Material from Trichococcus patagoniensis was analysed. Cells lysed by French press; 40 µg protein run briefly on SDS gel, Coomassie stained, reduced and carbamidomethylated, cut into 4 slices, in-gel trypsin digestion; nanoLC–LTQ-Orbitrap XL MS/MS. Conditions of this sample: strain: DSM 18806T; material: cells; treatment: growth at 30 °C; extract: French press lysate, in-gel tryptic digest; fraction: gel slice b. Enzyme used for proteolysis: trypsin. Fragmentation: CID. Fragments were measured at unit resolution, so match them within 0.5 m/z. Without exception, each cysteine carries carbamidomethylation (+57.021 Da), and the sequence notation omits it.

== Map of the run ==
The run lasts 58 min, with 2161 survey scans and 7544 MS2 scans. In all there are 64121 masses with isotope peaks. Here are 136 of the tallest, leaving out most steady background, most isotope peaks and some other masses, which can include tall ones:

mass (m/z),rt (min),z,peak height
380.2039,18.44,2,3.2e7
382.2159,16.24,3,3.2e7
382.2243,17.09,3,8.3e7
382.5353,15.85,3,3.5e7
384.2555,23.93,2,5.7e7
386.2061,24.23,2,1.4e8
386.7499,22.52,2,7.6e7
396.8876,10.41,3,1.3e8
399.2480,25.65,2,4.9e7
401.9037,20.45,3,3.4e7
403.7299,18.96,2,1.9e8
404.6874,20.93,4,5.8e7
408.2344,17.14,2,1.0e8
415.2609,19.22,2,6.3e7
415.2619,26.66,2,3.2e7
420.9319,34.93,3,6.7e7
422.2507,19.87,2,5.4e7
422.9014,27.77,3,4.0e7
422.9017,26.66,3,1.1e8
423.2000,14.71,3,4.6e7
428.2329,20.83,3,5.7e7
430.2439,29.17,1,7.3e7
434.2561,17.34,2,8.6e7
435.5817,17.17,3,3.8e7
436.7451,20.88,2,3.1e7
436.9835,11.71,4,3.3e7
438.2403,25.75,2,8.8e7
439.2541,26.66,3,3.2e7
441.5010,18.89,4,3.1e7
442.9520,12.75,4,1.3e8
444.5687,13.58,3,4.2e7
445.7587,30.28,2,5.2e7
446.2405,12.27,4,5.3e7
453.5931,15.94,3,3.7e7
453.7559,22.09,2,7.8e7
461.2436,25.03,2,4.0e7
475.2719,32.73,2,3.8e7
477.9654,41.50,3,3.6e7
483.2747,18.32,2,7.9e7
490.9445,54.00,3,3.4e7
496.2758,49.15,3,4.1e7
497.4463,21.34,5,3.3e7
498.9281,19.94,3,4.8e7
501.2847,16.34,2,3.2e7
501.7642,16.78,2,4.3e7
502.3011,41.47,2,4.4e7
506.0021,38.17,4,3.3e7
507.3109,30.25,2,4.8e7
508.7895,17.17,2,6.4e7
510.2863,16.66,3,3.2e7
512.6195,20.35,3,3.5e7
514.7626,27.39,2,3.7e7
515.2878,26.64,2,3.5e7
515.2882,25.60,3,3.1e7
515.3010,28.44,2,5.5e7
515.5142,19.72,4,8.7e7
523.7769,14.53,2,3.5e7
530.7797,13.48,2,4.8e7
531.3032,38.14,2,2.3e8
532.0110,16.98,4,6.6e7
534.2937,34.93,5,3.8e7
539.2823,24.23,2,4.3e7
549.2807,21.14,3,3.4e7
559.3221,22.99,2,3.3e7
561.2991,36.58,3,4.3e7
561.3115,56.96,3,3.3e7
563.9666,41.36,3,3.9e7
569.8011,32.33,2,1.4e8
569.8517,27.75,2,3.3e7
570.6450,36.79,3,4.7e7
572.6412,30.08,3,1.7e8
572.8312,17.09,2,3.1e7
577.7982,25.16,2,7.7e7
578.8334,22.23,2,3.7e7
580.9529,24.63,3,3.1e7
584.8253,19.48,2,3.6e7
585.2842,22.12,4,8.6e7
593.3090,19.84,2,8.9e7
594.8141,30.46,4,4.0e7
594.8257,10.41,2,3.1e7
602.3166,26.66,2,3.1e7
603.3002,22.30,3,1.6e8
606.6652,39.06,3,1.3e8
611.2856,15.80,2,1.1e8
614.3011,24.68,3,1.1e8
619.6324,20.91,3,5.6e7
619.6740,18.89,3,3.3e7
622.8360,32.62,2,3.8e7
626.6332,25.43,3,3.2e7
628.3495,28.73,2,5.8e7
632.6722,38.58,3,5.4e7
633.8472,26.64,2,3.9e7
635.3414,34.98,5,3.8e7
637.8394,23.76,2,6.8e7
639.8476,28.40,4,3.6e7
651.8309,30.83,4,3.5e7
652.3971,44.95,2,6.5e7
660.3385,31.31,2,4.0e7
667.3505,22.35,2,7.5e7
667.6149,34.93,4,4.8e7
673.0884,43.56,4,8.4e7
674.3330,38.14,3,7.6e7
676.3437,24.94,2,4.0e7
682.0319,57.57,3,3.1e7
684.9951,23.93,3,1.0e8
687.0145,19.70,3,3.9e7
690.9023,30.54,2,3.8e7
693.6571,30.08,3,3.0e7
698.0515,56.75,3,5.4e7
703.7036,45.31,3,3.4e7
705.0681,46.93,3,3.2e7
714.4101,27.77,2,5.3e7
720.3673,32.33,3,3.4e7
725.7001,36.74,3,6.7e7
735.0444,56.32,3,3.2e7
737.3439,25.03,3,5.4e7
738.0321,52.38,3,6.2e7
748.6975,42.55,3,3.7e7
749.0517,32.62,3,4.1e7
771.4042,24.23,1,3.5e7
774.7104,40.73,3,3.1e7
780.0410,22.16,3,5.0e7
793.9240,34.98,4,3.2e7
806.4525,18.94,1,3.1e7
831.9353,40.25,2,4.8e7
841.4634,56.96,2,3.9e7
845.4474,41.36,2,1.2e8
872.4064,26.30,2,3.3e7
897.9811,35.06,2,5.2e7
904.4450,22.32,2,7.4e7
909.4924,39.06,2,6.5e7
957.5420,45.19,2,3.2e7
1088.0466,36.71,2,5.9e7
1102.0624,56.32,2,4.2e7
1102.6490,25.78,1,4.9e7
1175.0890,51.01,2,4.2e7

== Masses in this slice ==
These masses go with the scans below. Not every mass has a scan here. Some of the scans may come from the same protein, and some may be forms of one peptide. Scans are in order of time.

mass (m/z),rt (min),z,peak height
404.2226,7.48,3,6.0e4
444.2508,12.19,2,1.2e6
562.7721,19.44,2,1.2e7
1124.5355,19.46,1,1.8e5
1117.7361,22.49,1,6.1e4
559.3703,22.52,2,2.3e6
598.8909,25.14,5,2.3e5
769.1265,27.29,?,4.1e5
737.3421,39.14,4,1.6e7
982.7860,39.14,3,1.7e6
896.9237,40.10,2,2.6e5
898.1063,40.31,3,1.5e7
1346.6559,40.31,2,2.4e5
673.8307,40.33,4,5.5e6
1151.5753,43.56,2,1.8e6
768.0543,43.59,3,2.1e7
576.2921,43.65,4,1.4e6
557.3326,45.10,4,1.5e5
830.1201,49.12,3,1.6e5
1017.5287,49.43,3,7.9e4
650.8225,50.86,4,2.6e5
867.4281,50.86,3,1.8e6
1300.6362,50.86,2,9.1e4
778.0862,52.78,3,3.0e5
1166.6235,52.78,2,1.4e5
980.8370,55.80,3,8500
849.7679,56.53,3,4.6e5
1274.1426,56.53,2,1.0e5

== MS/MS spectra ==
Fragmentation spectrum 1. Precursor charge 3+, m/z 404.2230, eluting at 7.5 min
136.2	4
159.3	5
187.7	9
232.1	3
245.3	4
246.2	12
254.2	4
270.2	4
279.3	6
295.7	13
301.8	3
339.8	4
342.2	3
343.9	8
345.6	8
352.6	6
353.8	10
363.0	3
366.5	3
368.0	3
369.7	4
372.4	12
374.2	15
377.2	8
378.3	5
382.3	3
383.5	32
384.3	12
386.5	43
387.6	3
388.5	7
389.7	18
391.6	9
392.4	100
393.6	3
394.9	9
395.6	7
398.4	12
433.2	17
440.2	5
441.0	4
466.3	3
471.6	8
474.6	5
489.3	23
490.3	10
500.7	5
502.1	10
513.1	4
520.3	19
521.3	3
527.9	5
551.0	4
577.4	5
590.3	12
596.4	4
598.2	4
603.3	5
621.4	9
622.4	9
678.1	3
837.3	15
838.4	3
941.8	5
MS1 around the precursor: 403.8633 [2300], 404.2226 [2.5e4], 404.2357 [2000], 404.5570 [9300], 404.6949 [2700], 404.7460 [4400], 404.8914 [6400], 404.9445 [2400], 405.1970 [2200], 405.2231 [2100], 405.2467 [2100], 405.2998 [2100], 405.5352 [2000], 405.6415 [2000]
Proposed sequence: RIYSTTDKAR
Conf.: 0.99
Not ruled out: n/a
From: Glucose-6-phosphate isomerase (pgi, A0A2T5IJ61)
What each peak is: [(246.2, "y2"), (374.2, "y3"), (187.7, "y3^2"), (489.3, "y4"), (590.3, "y5"), (295.7, "y5^2"), (389.7, "y7^2"), (527.9, "y9^2"), (270.2, "b2"), (433.2, "b3"), (520.3, "b4"), (621.4, "b5"), (837.3, "b7"), (603.3, "b5-H2O"), (398.4, "parent-H2O^3"), (490.3, "y4 isotope"), (521.3, "b4 isotope"), (838.4, "b7 isotope")]

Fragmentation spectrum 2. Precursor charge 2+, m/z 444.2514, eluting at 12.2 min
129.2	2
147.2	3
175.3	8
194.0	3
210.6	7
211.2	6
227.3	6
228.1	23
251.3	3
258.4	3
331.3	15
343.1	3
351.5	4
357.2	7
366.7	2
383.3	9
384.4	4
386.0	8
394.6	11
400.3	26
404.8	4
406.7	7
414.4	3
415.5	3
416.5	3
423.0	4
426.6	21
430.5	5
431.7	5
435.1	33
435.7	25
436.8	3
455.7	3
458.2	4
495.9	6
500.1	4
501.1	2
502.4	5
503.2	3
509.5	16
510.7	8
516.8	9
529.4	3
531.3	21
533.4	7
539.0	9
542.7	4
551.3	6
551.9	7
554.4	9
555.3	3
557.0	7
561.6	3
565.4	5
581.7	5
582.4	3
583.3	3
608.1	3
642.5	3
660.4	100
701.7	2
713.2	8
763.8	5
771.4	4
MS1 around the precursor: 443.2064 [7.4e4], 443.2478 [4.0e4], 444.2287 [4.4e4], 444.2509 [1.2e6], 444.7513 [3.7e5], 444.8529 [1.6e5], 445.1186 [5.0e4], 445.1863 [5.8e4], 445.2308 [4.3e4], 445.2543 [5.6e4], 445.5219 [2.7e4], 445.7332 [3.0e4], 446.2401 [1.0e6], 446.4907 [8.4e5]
Proposed sequence: VQETVGVR
Conf.: 0.99
Not ruled out: n/a
From: Adenylosuccinate synthetase (purA, A0A2T5IIK2)
What each peak is: [(331.3, "y3"), (531.3, "y5"), (660.4, "y6"), (394.6, "y7^2"), (228.1, "b2"), (357.2, "b3"), (458.2, "b4"), (771.4, "y7-NH3"), (211.2, "b2-NH3"), (435.1, "parent-H2O^2")]

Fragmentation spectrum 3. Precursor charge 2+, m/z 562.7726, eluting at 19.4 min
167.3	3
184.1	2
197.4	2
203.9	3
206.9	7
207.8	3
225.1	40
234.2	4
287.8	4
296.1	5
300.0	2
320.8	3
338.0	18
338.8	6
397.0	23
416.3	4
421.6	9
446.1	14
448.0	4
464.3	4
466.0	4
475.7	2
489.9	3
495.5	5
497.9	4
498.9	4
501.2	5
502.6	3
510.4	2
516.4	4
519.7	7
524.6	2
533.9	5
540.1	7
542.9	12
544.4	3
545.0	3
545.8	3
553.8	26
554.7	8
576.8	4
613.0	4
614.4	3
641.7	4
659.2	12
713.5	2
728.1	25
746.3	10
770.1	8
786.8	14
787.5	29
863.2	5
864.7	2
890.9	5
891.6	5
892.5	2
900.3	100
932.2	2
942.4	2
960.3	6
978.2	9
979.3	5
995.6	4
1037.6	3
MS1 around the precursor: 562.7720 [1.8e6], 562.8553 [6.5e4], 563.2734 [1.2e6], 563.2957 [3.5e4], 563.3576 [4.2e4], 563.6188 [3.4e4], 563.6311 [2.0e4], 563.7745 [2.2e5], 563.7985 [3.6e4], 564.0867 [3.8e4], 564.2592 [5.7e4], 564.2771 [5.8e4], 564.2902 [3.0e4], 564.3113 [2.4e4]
Proposed sequence: SHIQFDYSK
Conf.: 0.99
Not ruled out: n/a
From: Glucose-6-phosphate isomerase (pgi, A0A2T5IJ61)
What each peak is: [(397.0, "y3"), (659.2, "y5"), (787.5, "y6"), (900.3, "y7"), (225.1, "b2"), (338.0, "b3"), (466.0, "b4"), (728.1, "b6"), (446.1, "b7^2"), (978.2, "b8"), (770.1, "y6-NH3"), (206.9, "b2-H2O"), (960.3, "b8-H2O"), (553.8, "parent-H2O^2"), (979.3, "b8 isotope")]

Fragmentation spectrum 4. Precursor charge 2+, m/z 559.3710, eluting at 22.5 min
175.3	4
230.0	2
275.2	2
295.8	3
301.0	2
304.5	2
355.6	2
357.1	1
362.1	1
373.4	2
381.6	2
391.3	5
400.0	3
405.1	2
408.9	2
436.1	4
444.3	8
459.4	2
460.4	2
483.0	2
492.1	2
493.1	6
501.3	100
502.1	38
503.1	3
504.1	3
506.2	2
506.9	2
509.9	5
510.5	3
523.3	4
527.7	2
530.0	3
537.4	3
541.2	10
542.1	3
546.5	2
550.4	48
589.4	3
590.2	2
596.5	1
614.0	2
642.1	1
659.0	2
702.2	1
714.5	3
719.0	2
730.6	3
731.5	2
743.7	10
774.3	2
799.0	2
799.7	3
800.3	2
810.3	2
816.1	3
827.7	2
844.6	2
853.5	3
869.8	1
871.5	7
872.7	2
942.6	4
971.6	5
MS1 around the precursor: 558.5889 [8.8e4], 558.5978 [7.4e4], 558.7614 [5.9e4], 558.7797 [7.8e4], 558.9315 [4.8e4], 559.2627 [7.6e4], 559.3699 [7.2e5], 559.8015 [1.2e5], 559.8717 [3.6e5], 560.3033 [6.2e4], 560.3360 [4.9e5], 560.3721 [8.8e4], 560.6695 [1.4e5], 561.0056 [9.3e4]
Proposed sequence: VFKELLIKK
Conf.: 0.99
Not ruled out: n/a
From: Glucose-6-phosphate isomerase (pgi, A0A2T5IJ61)
What each peak is: [(275.2, "y2"), (501.3, "y4"), (743.7, "y6"), (871.5, "y7"), (509.9, "y8^2"), (730.6, "b6"), (971.6, "b8"), (853.5, "y7-H2O"), (550.4, "parent-H2O^2"), (502.1, "y4 isotope"), (731.5, "b6 isotope")]

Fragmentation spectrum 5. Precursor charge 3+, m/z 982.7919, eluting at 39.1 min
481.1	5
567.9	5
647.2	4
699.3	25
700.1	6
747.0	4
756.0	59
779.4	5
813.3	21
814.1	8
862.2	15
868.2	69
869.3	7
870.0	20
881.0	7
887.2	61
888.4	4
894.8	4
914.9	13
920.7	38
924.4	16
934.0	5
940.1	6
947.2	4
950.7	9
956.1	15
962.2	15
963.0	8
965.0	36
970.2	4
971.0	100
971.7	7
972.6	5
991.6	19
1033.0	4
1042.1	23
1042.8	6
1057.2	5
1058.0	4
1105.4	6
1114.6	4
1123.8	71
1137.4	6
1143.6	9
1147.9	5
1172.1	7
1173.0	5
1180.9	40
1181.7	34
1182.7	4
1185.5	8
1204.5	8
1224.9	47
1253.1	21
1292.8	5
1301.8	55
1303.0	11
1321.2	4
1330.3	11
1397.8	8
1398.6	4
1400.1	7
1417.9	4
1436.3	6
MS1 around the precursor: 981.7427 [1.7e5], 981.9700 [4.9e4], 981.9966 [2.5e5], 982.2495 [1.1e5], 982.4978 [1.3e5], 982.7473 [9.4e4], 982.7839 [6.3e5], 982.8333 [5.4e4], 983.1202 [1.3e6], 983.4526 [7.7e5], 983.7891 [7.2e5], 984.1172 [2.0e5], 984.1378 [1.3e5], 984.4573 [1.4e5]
Proposed sequence: EGTGPGSDYTGWIDLPKDYDKEEFAR
Conf.: 0.99
Not ruled out: n/a
From: Glucose-6-phosphate isomerase (pgi, A0A2T5IJ61)
What each peak is: [(779.4, "y6"), (1397.8, "y11"), (699.3, "y11^2"), (756.0, "y12^2"), (813.3, "y13^2"), (870.0, "y14^2"), (991.6, "y16^2"), (1042.1, "y17^2"), (1123.8, "y18^2"), (1180.9, "y19^2"), (1224.9, "y20^2"), (1253.1, "y21^2"), (1301.8, "y22^2"), (868.2, "y22^3"), (1330.3, "y23^2"), (887.2, "y23^3"), (914.9, "y24-H2O^3"), (1398.6, "y11 isotope")]

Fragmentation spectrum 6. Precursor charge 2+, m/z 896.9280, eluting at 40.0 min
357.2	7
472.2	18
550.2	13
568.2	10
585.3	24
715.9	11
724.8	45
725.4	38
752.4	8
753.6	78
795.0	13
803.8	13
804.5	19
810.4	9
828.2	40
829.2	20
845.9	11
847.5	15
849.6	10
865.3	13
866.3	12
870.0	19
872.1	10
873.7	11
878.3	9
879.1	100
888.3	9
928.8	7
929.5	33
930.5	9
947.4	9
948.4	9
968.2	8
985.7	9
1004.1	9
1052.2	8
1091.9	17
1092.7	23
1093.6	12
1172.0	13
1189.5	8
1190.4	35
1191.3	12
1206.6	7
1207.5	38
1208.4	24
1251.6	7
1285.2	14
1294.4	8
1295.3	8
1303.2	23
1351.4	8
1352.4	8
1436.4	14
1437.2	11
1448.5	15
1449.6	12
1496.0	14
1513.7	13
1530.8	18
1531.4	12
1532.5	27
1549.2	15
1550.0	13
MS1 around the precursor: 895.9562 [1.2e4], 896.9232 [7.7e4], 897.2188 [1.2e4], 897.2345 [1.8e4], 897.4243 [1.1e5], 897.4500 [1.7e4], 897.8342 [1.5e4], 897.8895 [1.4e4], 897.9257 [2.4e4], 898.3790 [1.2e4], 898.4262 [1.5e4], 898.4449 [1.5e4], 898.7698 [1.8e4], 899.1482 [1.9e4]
Proposed sequence: EGTGPGSDYTGWIDLPK
Conf.: 0.99
Not ruled out: n/a
From: Glucose-6-phosphate isomerase (pgi, A0A2T5IJ61)
What each peak is: [(357.2, "y3"), (472.2, "y4"), (585.3, "y5"), (828.2, "y7"), (929.5, "y8"), (1092.7, "y9"), (1207.5, "y10"), (1294.4, "y11"), (1351.4, "y12"), (1448.5, "y13"), (724.8, "y13^2"), (753.6, "y14^2"), (803.8, "y15^2"), (1436.4, "b14"), (810.4, "y7-H2O"), (1189.5, "y10-H2O"), (947.4, "b10-H2O"), (1190.4, "b12-H2O"), (1531.4, "b15-H2O"), (568.2, "b7-H2O or y5-NH3"), (829.2, "y7 isotope"), (930.5, "y8 isotope"), (1093.6, "y9 isotope"), (1191.3, "b12-H2O isotope"), (1295.3, "y11 isotope"), (1352.4, "y12 isotope"), (1437.2, "b14 isotope"), (1449.6, "y13 isotope")]

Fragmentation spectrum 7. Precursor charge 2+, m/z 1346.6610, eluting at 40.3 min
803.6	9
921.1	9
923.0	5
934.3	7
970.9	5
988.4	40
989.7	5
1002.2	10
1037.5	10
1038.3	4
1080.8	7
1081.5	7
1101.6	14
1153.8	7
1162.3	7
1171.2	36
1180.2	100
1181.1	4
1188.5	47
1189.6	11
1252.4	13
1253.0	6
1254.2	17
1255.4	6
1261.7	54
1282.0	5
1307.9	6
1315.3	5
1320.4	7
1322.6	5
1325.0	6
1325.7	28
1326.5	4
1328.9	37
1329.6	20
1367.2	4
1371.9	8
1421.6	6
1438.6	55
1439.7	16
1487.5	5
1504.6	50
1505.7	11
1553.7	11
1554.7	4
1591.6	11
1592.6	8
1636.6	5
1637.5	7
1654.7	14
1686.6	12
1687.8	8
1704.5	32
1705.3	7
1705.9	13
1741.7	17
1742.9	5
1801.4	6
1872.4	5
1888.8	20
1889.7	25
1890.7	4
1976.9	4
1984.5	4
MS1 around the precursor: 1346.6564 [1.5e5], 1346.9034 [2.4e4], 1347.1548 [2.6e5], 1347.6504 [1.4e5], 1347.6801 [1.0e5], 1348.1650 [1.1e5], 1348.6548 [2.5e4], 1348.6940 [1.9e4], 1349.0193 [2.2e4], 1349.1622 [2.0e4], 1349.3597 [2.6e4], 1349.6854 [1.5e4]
Proposed sequence: GIYPTSANFSTDLHSIGQSIQDGQR
Conf.: 0.99
Not ruled out: n/a
From: Glucose-6-phosphate isomerase (pgi, A0A2T5IJ61)
What each peak is: [(988.4, "y9"), (1101.6, "y10"), (1188.5, "y11"), (1325.7, "y12"), (1438.6, "y13"), (1553.7, "y14"), (1654.7, "y15"), (1741.7, "y16"), (1888.8, "y17"), (1002.2, "y18^2"), (1037.5, "y19^2"), (1180.2, "y22^2"), (1261.7, "y23^2"), (1504.6, "b14"), (1591.6, "b15"), (1704.5, "b16"), (1976.9, "b19"), (1421.6, "y13-NH3"), (1636.6, "y15-H2O"), (934.3, "b9-NH3"), (1487.5, "b14-NH3"), (1686.6, "b16-H2O"), (1189.6, "y11 isotope"), (1439.7, "y13 isotope"), (1505.7, "b14 isotope"), (1554.7, "y14 isotope"), (1592.6, "b15 isotope"), (1687.8, "b16-H2O isotope"), (1742.9, "y16 isotope")]

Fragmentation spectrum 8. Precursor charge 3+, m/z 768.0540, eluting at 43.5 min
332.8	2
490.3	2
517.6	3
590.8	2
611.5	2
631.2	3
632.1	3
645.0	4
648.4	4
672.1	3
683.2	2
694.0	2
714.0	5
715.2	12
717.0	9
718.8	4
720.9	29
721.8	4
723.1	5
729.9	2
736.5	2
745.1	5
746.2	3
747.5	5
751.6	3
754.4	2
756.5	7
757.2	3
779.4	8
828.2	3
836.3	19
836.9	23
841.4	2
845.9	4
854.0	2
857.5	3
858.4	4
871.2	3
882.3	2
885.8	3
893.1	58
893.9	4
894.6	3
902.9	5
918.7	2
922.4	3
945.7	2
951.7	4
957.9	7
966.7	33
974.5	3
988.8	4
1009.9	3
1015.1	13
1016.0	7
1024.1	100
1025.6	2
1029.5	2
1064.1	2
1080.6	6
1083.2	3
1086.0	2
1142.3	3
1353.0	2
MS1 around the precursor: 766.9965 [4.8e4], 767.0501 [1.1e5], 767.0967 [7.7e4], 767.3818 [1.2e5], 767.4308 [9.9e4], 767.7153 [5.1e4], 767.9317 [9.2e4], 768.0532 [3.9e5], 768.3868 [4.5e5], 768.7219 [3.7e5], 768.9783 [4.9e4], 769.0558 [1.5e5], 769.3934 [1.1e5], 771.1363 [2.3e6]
Proposed sequence: AAIDFLNNTFYNVQTTADRK
Conf.: 0.90
Not ruled out: n/a
From: Glucose-6-phosphate isomerase (pgi, A0A2T5IJ61)
What each peak is: [(918.7, "y8"), (672.1, "y11^2"), (779.4, "y13^2"), (836.3, "y14^2"), (893.1, "y15^2"), (966.7, "y16^2"), (1024.1, "y17^2"), (1080.6, "y18^2"), (720.9, "y18^3"), (1015.1, "y17-H2O^2"), (841.4, "b8-H2O"), (715.2, "y18-NH3^3 or y18-H2O^3")]

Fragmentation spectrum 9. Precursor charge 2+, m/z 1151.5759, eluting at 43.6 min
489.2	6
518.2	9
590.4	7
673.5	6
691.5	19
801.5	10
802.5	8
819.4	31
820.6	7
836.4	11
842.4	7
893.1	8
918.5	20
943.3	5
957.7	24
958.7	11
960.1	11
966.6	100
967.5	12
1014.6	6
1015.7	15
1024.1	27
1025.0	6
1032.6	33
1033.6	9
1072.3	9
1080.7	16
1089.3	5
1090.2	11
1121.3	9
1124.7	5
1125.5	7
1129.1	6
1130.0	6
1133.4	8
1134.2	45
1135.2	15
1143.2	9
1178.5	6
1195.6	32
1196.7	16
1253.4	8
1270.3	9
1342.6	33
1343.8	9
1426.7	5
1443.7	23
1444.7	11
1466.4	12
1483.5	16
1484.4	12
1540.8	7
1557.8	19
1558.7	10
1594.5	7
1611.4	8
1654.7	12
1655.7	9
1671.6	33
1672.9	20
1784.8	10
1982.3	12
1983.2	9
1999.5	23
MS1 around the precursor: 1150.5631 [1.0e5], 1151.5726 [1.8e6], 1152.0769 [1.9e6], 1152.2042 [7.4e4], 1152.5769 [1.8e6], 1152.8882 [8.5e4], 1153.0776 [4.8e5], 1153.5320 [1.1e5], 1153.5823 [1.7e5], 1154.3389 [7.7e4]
The same neutral mass as scan 8, at another charge and at about the same time. Recurring here: scan 8's y8, y14^2, y15^2, y16^2, y17^2 and y18^2.
Proposed sequence: AAIDFLNNTFYNVQTTADRK
Conf.: 0.99
Not ruled out: n/a
From: Glucose-6-phosphate isomerase (pgi, A0A2T5IJ61)
What each peak is: [(489.2, "y4"), (590.4, "y5"), (691.5, "y6"), (819.4, "y7"), (918.5, "y8"), (1032.6, "y9"), (1195.6, "y10"), (1342.6, "y11"), (1443.7, "y12"), (1557.8, "y13"), (1671.6, "y14"), (836.4, "y14^2"), (1784.8, "y15"), (893.1, "y15^2"), (966.6, "y16^2"), (1024.1, "y17^2"), (1080.7, "y18^2"), (518.2, "b5"), (673.5, "y6-H2O"), (801.5, "y7-H2O"), (1014.6, "y9-H2O"), (1178.5, "y10-NH3"), (1426.7, "y12-NH3"), (1540.8, "y13-NH3"), (957.7, "y16-H2O^2"), (842.4, "b8-NH3"), (943.3, "b9-NH3"), (820.6, "y7 isotope"), (1033.6, "y9 isotope"), (1196.7, "y10 isotope"), (1343.8, "y11 isotope"), (1444.7, "y12 isotope"), (1558.7, "y13 isotope")]

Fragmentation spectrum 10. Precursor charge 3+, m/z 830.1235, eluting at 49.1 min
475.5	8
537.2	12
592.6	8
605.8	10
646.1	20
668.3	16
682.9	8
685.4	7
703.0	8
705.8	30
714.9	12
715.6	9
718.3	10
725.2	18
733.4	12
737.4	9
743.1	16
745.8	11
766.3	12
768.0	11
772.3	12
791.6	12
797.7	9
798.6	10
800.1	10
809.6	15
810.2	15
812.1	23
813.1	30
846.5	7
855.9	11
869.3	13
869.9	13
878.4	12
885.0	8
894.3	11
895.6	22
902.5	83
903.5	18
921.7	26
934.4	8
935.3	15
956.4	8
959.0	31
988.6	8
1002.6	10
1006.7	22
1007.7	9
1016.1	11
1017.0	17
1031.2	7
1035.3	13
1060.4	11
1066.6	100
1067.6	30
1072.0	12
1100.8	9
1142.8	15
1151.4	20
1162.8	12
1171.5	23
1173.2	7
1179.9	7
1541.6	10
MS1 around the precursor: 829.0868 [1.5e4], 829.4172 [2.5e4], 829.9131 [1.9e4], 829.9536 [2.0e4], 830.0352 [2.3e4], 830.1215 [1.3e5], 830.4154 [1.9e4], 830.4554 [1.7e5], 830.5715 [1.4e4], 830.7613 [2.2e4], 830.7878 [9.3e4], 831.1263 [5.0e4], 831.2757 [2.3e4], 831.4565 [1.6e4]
Proposed sequence: not identified

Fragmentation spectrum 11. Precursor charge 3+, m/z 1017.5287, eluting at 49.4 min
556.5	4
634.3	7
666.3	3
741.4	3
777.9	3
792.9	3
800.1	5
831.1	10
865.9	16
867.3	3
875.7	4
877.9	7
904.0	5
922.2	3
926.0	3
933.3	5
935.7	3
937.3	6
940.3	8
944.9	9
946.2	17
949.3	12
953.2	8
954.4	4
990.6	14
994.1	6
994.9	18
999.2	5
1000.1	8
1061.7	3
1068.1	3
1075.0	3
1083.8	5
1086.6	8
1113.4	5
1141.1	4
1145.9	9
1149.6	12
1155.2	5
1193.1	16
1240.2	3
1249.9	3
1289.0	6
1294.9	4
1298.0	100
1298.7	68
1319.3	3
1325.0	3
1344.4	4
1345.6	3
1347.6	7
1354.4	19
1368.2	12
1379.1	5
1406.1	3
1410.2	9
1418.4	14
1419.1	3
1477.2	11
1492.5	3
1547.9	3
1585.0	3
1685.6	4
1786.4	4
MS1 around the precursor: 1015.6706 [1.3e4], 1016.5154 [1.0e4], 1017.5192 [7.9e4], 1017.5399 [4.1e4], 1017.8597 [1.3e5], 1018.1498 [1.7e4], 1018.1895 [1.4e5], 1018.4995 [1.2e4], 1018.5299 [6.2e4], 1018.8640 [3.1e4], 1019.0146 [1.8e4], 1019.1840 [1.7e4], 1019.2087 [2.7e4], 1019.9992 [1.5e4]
Proposed sequence: TIQIPLSAEDLDGLGYLEGKDVDFVNTK
Conf.: 0.90
Not ruled out: n/a
From: Glucose-6-phosphate isomerase (pgi, A0A2T5IJ61)
What each peak is: [(937.3, "y8"), (792.9, "y14^2"), (877.9, "y16^2"), (1149.6, "y21^2"), (1193.1, "y22^2"), (1249.9, "y23^2"), (1298.0, "y24^2"), (865.9, "y24^3"), (1354.4, "y25^2"), (1418.4, "y26^2"), (946.2, "y26^3"), (666.3, "b6"), (1410.2, "y26-NH3^2 or y26-H2O^2")]

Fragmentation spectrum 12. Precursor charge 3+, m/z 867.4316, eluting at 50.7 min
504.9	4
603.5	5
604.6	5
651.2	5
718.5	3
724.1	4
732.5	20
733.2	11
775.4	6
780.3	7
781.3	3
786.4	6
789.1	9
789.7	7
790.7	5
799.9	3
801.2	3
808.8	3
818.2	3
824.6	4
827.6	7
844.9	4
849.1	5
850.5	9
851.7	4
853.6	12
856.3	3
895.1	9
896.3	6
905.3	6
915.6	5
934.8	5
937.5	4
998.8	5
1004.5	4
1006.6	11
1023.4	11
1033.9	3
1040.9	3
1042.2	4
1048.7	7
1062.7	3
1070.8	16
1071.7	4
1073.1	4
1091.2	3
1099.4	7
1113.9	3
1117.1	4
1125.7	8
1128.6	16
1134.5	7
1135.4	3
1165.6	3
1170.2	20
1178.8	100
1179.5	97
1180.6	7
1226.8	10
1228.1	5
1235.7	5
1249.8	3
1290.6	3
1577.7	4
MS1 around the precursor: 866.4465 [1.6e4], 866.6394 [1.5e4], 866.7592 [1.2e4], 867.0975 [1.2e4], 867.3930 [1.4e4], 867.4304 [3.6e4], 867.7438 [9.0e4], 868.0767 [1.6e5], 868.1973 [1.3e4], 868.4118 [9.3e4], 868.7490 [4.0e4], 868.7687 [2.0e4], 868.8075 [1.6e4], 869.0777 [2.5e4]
Proposed sequence: ALEFFAQHELDYIQYQVTAADK
Conf.: 0.99
Not ruled out: n/a
From: Glucose-6-phosphate isomerase (pgi, A0A2T5IJ61)
What each peak is: [(895.1, "y8"), (1023.4, "y9"), (1070.8, "y18^2"), (733.2, "b12^2"), (1577.7, "b13"), (853.6, "b14^2"), (934.8, "b15^2"), (1134.5, "b19^2"), (1170.2, "b20^2"), (1125.7, "b19-H2O^2"), (789.1, "b13^2 or b7-H2O"), (896.3, "y8 isotope")]

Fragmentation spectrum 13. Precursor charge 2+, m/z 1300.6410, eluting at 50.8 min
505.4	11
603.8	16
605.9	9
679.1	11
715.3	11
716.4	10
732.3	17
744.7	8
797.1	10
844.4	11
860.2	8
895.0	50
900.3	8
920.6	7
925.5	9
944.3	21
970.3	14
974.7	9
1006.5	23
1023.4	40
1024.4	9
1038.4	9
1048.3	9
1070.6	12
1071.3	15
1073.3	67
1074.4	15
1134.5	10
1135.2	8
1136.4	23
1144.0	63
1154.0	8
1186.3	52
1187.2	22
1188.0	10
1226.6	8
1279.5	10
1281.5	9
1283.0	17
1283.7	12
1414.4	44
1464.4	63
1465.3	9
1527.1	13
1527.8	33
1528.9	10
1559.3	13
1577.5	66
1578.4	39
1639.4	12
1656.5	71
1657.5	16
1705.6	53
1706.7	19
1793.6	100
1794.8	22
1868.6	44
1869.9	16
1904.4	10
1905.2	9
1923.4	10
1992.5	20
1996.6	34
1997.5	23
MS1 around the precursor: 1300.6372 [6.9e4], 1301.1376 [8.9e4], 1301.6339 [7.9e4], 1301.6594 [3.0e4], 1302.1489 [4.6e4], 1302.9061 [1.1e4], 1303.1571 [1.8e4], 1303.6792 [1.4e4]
The same neutral mass as scan 12, in a different charge state and at about the same time. Shared peaks include that scan's b13, b19^2, y8, y9 and y18^2.
Proposed sequence: ALEFFAQHELDYIQYQVTAADK
Conf.: 0.99
Not ruled out: n/a
From: Glucose-6-phosphate isomerase (pgi, A0A2T5IJ61)
What each peak is: [(603.8, "y6"), (732.3, "y7"), (895.0, "y8"), (1023.4, "y9"), (1136.4, "y10"), (1414.4, "y12"), (1527.8, "y13"), (1656.5, "y14"), (1793.6, "y15"), (1992.5, "y17"), (1070.6, "y18^2"), (1144.0, "y19^2"), (679.1, "b6"), (944.3, "b8"), (1073.3, "b9"), (1186.3, "b10"), (1464.4, "b12"), (1577.5, "b13"), (1705.6, "b14"), (1868.6, "b15"), (1996.6, "b16"), (1048.3, "b17^2"), (1134.5, "b19^2"), (1024.4, "y9 isotope"), (1074.4, "b9 isotope"), (1187.2, "b10 isotope"), (1465.3, "b12 isotope"), (1528.9, "y13 isotope"), (1578.4, "b13 isotope"), (1657.5, "y14 isotope"), (1706.7, "b14 isotope"), (1997.5, "b16 isotope")]

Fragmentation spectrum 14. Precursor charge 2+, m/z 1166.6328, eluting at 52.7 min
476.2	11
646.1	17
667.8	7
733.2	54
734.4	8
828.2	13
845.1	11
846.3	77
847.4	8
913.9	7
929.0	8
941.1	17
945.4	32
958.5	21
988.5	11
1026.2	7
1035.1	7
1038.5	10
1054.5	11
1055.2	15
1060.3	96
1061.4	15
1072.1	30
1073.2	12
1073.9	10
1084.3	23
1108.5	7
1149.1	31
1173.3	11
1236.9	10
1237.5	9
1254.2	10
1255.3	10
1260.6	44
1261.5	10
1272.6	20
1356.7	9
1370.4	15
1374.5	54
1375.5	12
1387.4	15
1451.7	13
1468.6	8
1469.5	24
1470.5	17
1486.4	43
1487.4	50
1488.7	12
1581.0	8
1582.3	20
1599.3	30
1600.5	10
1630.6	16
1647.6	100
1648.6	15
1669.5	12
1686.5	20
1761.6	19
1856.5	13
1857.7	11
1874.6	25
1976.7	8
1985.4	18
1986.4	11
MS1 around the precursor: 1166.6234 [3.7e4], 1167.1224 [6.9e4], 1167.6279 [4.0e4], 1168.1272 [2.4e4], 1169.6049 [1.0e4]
Proposed sequence: VSGITNLCLNSIDVLSGLETVK
Conf.: 0.99
Not ruled out: n/a
From: Adenylosuccinate synthetase (purA, A0A2T5IIK2)
What each peak is: [(476.2, "y4"), (646.1, "y6"), (733.2, "y7"), (846.3, "y8"), (945.4, "y9"), (1060.3, "y10"), (1173.3, "y11"), (1260.6, "y12"), (1374.5, "y13"), (1487.4, "y14"), (1647.6, "y15"), (1874.6, "y17"), (988.5, "y18^2"), (845.1, "b8"), (958.5, "b9"), (1072.1, "b10"), (1272.6, "b12"), (1387.4, "b13"), (1486.4, "b14"), (1686.5, "b16"), (1630.6, "y15-NH3"), (929.0, "y17-H2O^2"), (941.1, "b9-NH3"), (1055.2, "b10-NH3"), (1370.4, "b13-NH3"), (1468.6, "b14-H2O"), (1669.5, "b16-NH3"), (828.2, "b8-NH3 or y8-H2O"), (1469.5, "b14-NH3 or y14-H2O"), (734.4, "y7 isotope"), (847.4, "y8 isotope"), (1061.4, "y10 isotope"), (1073.2, "b10 isotope"), (1261.5, "y12 isotope"), (1375.5, "y13 isotope"), (1648.6, "y15 isotope")]

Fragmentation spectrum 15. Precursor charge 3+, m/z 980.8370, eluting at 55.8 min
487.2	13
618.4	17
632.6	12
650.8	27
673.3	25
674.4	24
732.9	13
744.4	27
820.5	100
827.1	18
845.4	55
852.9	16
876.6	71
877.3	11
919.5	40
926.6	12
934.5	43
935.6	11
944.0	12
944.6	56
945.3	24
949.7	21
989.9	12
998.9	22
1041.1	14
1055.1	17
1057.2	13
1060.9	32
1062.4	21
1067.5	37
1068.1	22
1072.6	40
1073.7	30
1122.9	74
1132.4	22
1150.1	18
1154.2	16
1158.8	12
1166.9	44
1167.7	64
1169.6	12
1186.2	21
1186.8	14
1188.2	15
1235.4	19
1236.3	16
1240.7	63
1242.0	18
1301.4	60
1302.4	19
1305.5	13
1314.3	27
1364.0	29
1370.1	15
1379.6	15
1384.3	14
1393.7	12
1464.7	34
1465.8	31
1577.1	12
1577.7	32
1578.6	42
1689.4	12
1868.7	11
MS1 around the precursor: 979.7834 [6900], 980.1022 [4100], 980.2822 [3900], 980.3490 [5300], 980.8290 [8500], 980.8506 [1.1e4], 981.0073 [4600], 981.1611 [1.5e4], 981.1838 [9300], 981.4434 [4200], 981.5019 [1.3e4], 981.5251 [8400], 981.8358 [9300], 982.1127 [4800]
Against scan 12, this peptide measures about 340.22 Da heavier. Recurring here: scan 12's b12^2 and b13. Moved by the same mass, divided by the ion's charge: that scan's y8 to 1235.4 (y11 here), y18^2 to 1240.7 (y21^2 here).
Proposed sequence: ALEFFAQHELDYIQYQVTAADKALR
Conf.: 0.99
Not ruled out: n/a
From: Glucose-6-phosphate isomerase (pgi, A0A2T5IJ61)
What each peak is: [(487.2, "y4"), (673.3, "y6"), (744.4, "y7"), (845.4, "y8"), (944.6, "y9"), (1072.6, "y10"), (1235.4, "y11"), (618.4, "y11^2"), (820.5, "y14^2"), (934.5, "y16^2"), (1067.5, "y18^2"), (1166.9, "y20^2"), (1240.7, "y21^2"), (1314.3, "y22^2"), (876.6, "y22^3"), (919.5, "y23^3"), (1301.4, "b11"), (1464.7, "b12"), (732.9, "b12^2"), (1577.7, "b13"), (1868.7, "b15"), (1169.6, "b10-NH3"), (989.9, "b16-H2O^2 or y17-H2O^2"), (998.9, "b16^2 or y17^2"), (1073.7, "y10 isotope"), (1236.3, "y11 isotope"), (1302.4, "b11 isotope"), (1465.8, "b12 isotope")]

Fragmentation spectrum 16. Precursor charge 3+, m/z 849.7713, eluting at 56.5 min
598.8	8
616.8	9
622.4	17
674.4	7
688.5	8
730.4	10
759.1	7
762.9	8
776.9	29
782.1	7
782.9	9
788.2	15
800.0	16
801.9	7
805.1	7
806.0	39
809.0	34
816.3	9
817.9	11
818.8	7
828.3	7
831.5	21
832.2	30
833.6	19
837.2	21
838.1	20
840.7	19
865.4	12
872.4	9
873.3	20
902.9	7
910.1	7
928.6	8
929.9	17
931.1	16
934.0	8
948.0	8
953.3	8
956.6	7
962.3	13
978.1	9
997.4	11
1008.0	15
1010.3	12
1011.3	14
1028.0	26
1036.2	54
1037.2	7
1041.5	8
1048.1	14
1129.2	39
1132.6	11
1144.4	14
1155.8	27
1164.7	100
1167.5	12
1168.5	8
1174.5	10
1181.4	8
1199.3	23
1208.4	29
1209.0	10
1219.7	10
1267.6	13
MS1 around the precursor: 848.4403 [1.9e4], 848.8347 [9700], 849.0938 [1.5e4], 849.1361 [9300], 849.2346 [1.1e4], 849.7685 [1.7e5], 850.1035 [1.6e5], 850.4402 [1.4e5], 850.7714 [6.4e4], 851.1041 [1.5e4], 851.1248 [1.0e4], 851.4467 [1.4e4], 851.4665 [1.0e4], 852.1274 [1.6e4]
Proposed sequence: ISTFSVGPDRNQTNVLENVWASI
Conf.: 0.99
Not ruled out: n/a
From: Adenylosuccinate synthetase (purA, A0A2T5IIK2)
What each peak is: [(1144.4, "y10"), (928.6, "y16^2"), (809.0, "b15^2"), (865.4, "b16^2"), (1036.2, "b19^2"), (1129.2, "b20^2"), (1164.7, "b21^2"), (948.0, "y17-H2O^2"), (674.4, "b7-H2O"), (1174.5, "b11 or y21^2")]

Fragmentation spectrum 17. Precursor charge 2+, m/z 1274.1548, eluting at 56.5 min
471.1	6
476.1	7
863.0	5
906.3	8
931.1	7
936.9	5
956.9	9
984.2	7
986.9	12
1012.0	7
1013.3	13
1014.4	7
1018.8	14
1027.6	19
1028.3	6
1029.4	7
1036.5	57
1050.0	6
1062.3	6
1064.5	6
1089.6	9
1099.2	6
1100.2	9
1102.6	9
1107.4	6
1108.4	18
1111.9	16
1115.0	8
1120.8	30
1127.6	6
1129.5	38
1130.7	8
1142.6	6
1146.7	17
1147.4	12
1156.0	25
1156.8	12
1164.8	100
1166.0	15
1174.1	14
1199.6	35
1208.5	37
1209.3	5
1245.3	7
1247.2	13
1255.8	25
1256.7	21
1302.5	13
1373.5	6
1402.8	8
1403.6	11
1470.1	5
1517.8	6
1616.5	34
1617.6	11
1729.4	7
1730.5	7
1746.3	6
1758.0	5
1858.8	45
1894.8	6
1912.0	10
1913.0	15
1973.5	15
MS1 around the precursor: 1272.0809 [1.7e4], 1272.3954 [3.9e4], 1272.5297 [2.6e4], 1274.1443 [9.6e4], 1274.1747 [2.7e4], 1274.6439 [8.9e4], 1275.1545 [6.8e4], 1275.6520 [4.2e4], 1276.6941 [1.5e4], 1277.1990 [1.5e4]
Proposed sequence: ISTFSVGPDRNQTNVLENVWASI
Conf.: 0.99
Not ruled out: n/a
From: Adenylosuccinate synthetase (purA, A0A2T5IIK2)
What each peak is: [(476.1, "y4"), (1245.3, "y11"), (1373.5, "y12"), (1913.0, "y17"), (956.9, "y17^2"), (1050.0, "y19^2"), (1174.1, "y21^2"), (1302.5, "b12"), (1403.6, "b13"), (1517.8, "b14"), (1616.5, "b15"), (1858.8, "b17"), (986.9, "b18^2"), (1036.5, "b19^2"), (1129.5, "b20^2"), (1013.3, "y9-NH3"), (1894.8, "y17-H2O"), (1199.6, "b22-H2O^2"), (1164.8, "b21^2 or y21-H2O^2"), (1208.5, "b22^2 or y22-H2O^2"), (1014.4, "y9-NH3 isotope"), (1617.6, "b15 isotope")]

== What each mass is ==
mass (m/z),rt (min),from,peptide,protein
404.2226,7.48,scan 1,RIYSTTDKAR,pgi
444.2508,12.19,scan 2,VQETVGVR,purA
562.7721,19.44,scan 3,SHIQFDYSK,pgi
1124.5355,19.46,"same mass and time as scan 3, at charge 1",SHIQFDYSK,pgi
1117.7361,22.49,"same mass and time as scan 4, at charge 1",VFKELLIKK,pgi
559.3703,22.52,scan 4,VFKELLIKK,pgi
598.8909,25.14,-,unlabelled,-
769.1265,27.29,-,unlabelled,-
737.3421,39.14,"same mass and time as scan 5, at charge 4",EGTGPGSDYTGWIDLPKDYDKEEFAR,pgi
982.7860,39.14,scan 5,EGTGPGSDYTGWIDLPKDYDKEEFAR,pgi
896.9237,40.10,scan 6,EGTGPGSDYTGWIDLPK,pgi
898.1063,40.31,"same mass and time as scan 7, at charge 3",GIYPTSANFSTDLHSIGQSIQDGQR,pgi
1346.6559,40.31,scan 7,GIYPTSANFSTDLHSIGQSIQDGQR,pgi
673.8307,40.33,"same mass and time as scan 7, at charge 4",GIYPTSANFSTDLHSIGQSIQDGQR,pgi
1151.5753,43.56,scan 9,AAIDFLNNTFYNVQTTADRK,pgi
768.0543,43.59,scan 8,AAIDFLNNTFYNVQTTADRK,pgi
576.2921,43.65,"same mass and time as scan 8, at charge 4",AAIDFLNNTFYNVQTTADRK,pgi
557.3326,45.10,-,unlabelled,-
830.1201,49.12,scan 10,unlabelled,-
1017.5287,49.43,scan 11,TIQIPLSAEDLDGLGYLEGKDVDFVNTK,pgi
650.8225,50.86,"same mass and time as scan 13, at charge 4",ALEFFAQHELDYIQYQVTAADK,pgi
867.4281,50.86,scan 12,ALEFFAQHELDYIQYQVTAADK,pgi
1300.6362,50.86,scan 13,ALEFFAQHELDYIQYQVTAADK,pgi
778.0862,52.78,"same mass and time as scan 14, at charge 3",VSGITNLCLNSIDVLSGLETVK,purA
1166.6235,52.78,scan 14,VSGITNLCLNSIDVLSGLETVK,purA
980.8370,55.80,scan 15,ALEFFAQHELDYIQYQVTAADKALR,pgi
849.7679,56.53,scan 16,ISTFSVGPDRNQTNVLENVWASI,purA
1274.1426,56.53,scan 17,ISTFSVGPDRNQTNVLENVWASI,purA

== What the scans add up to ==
- Scans 1, 3, 4, 5, 6, 7, 8, 9, 11, 12, 13 and 15: 10 peptides of Glucose-6-phosphate isomerase (pgi, A0A2T5IJ61). These scans cover residues 2-61, 90-109, 157-165, 174-183, 298-322 and 337-364 of its 448 residues.
- Scans 2, 14, 16 and 17: 3 peptides of Adenylosuccinate synthetase (purA, A0A2T5IIK2). These scans cover residues 7-28 and 88-118 of its 118 residues.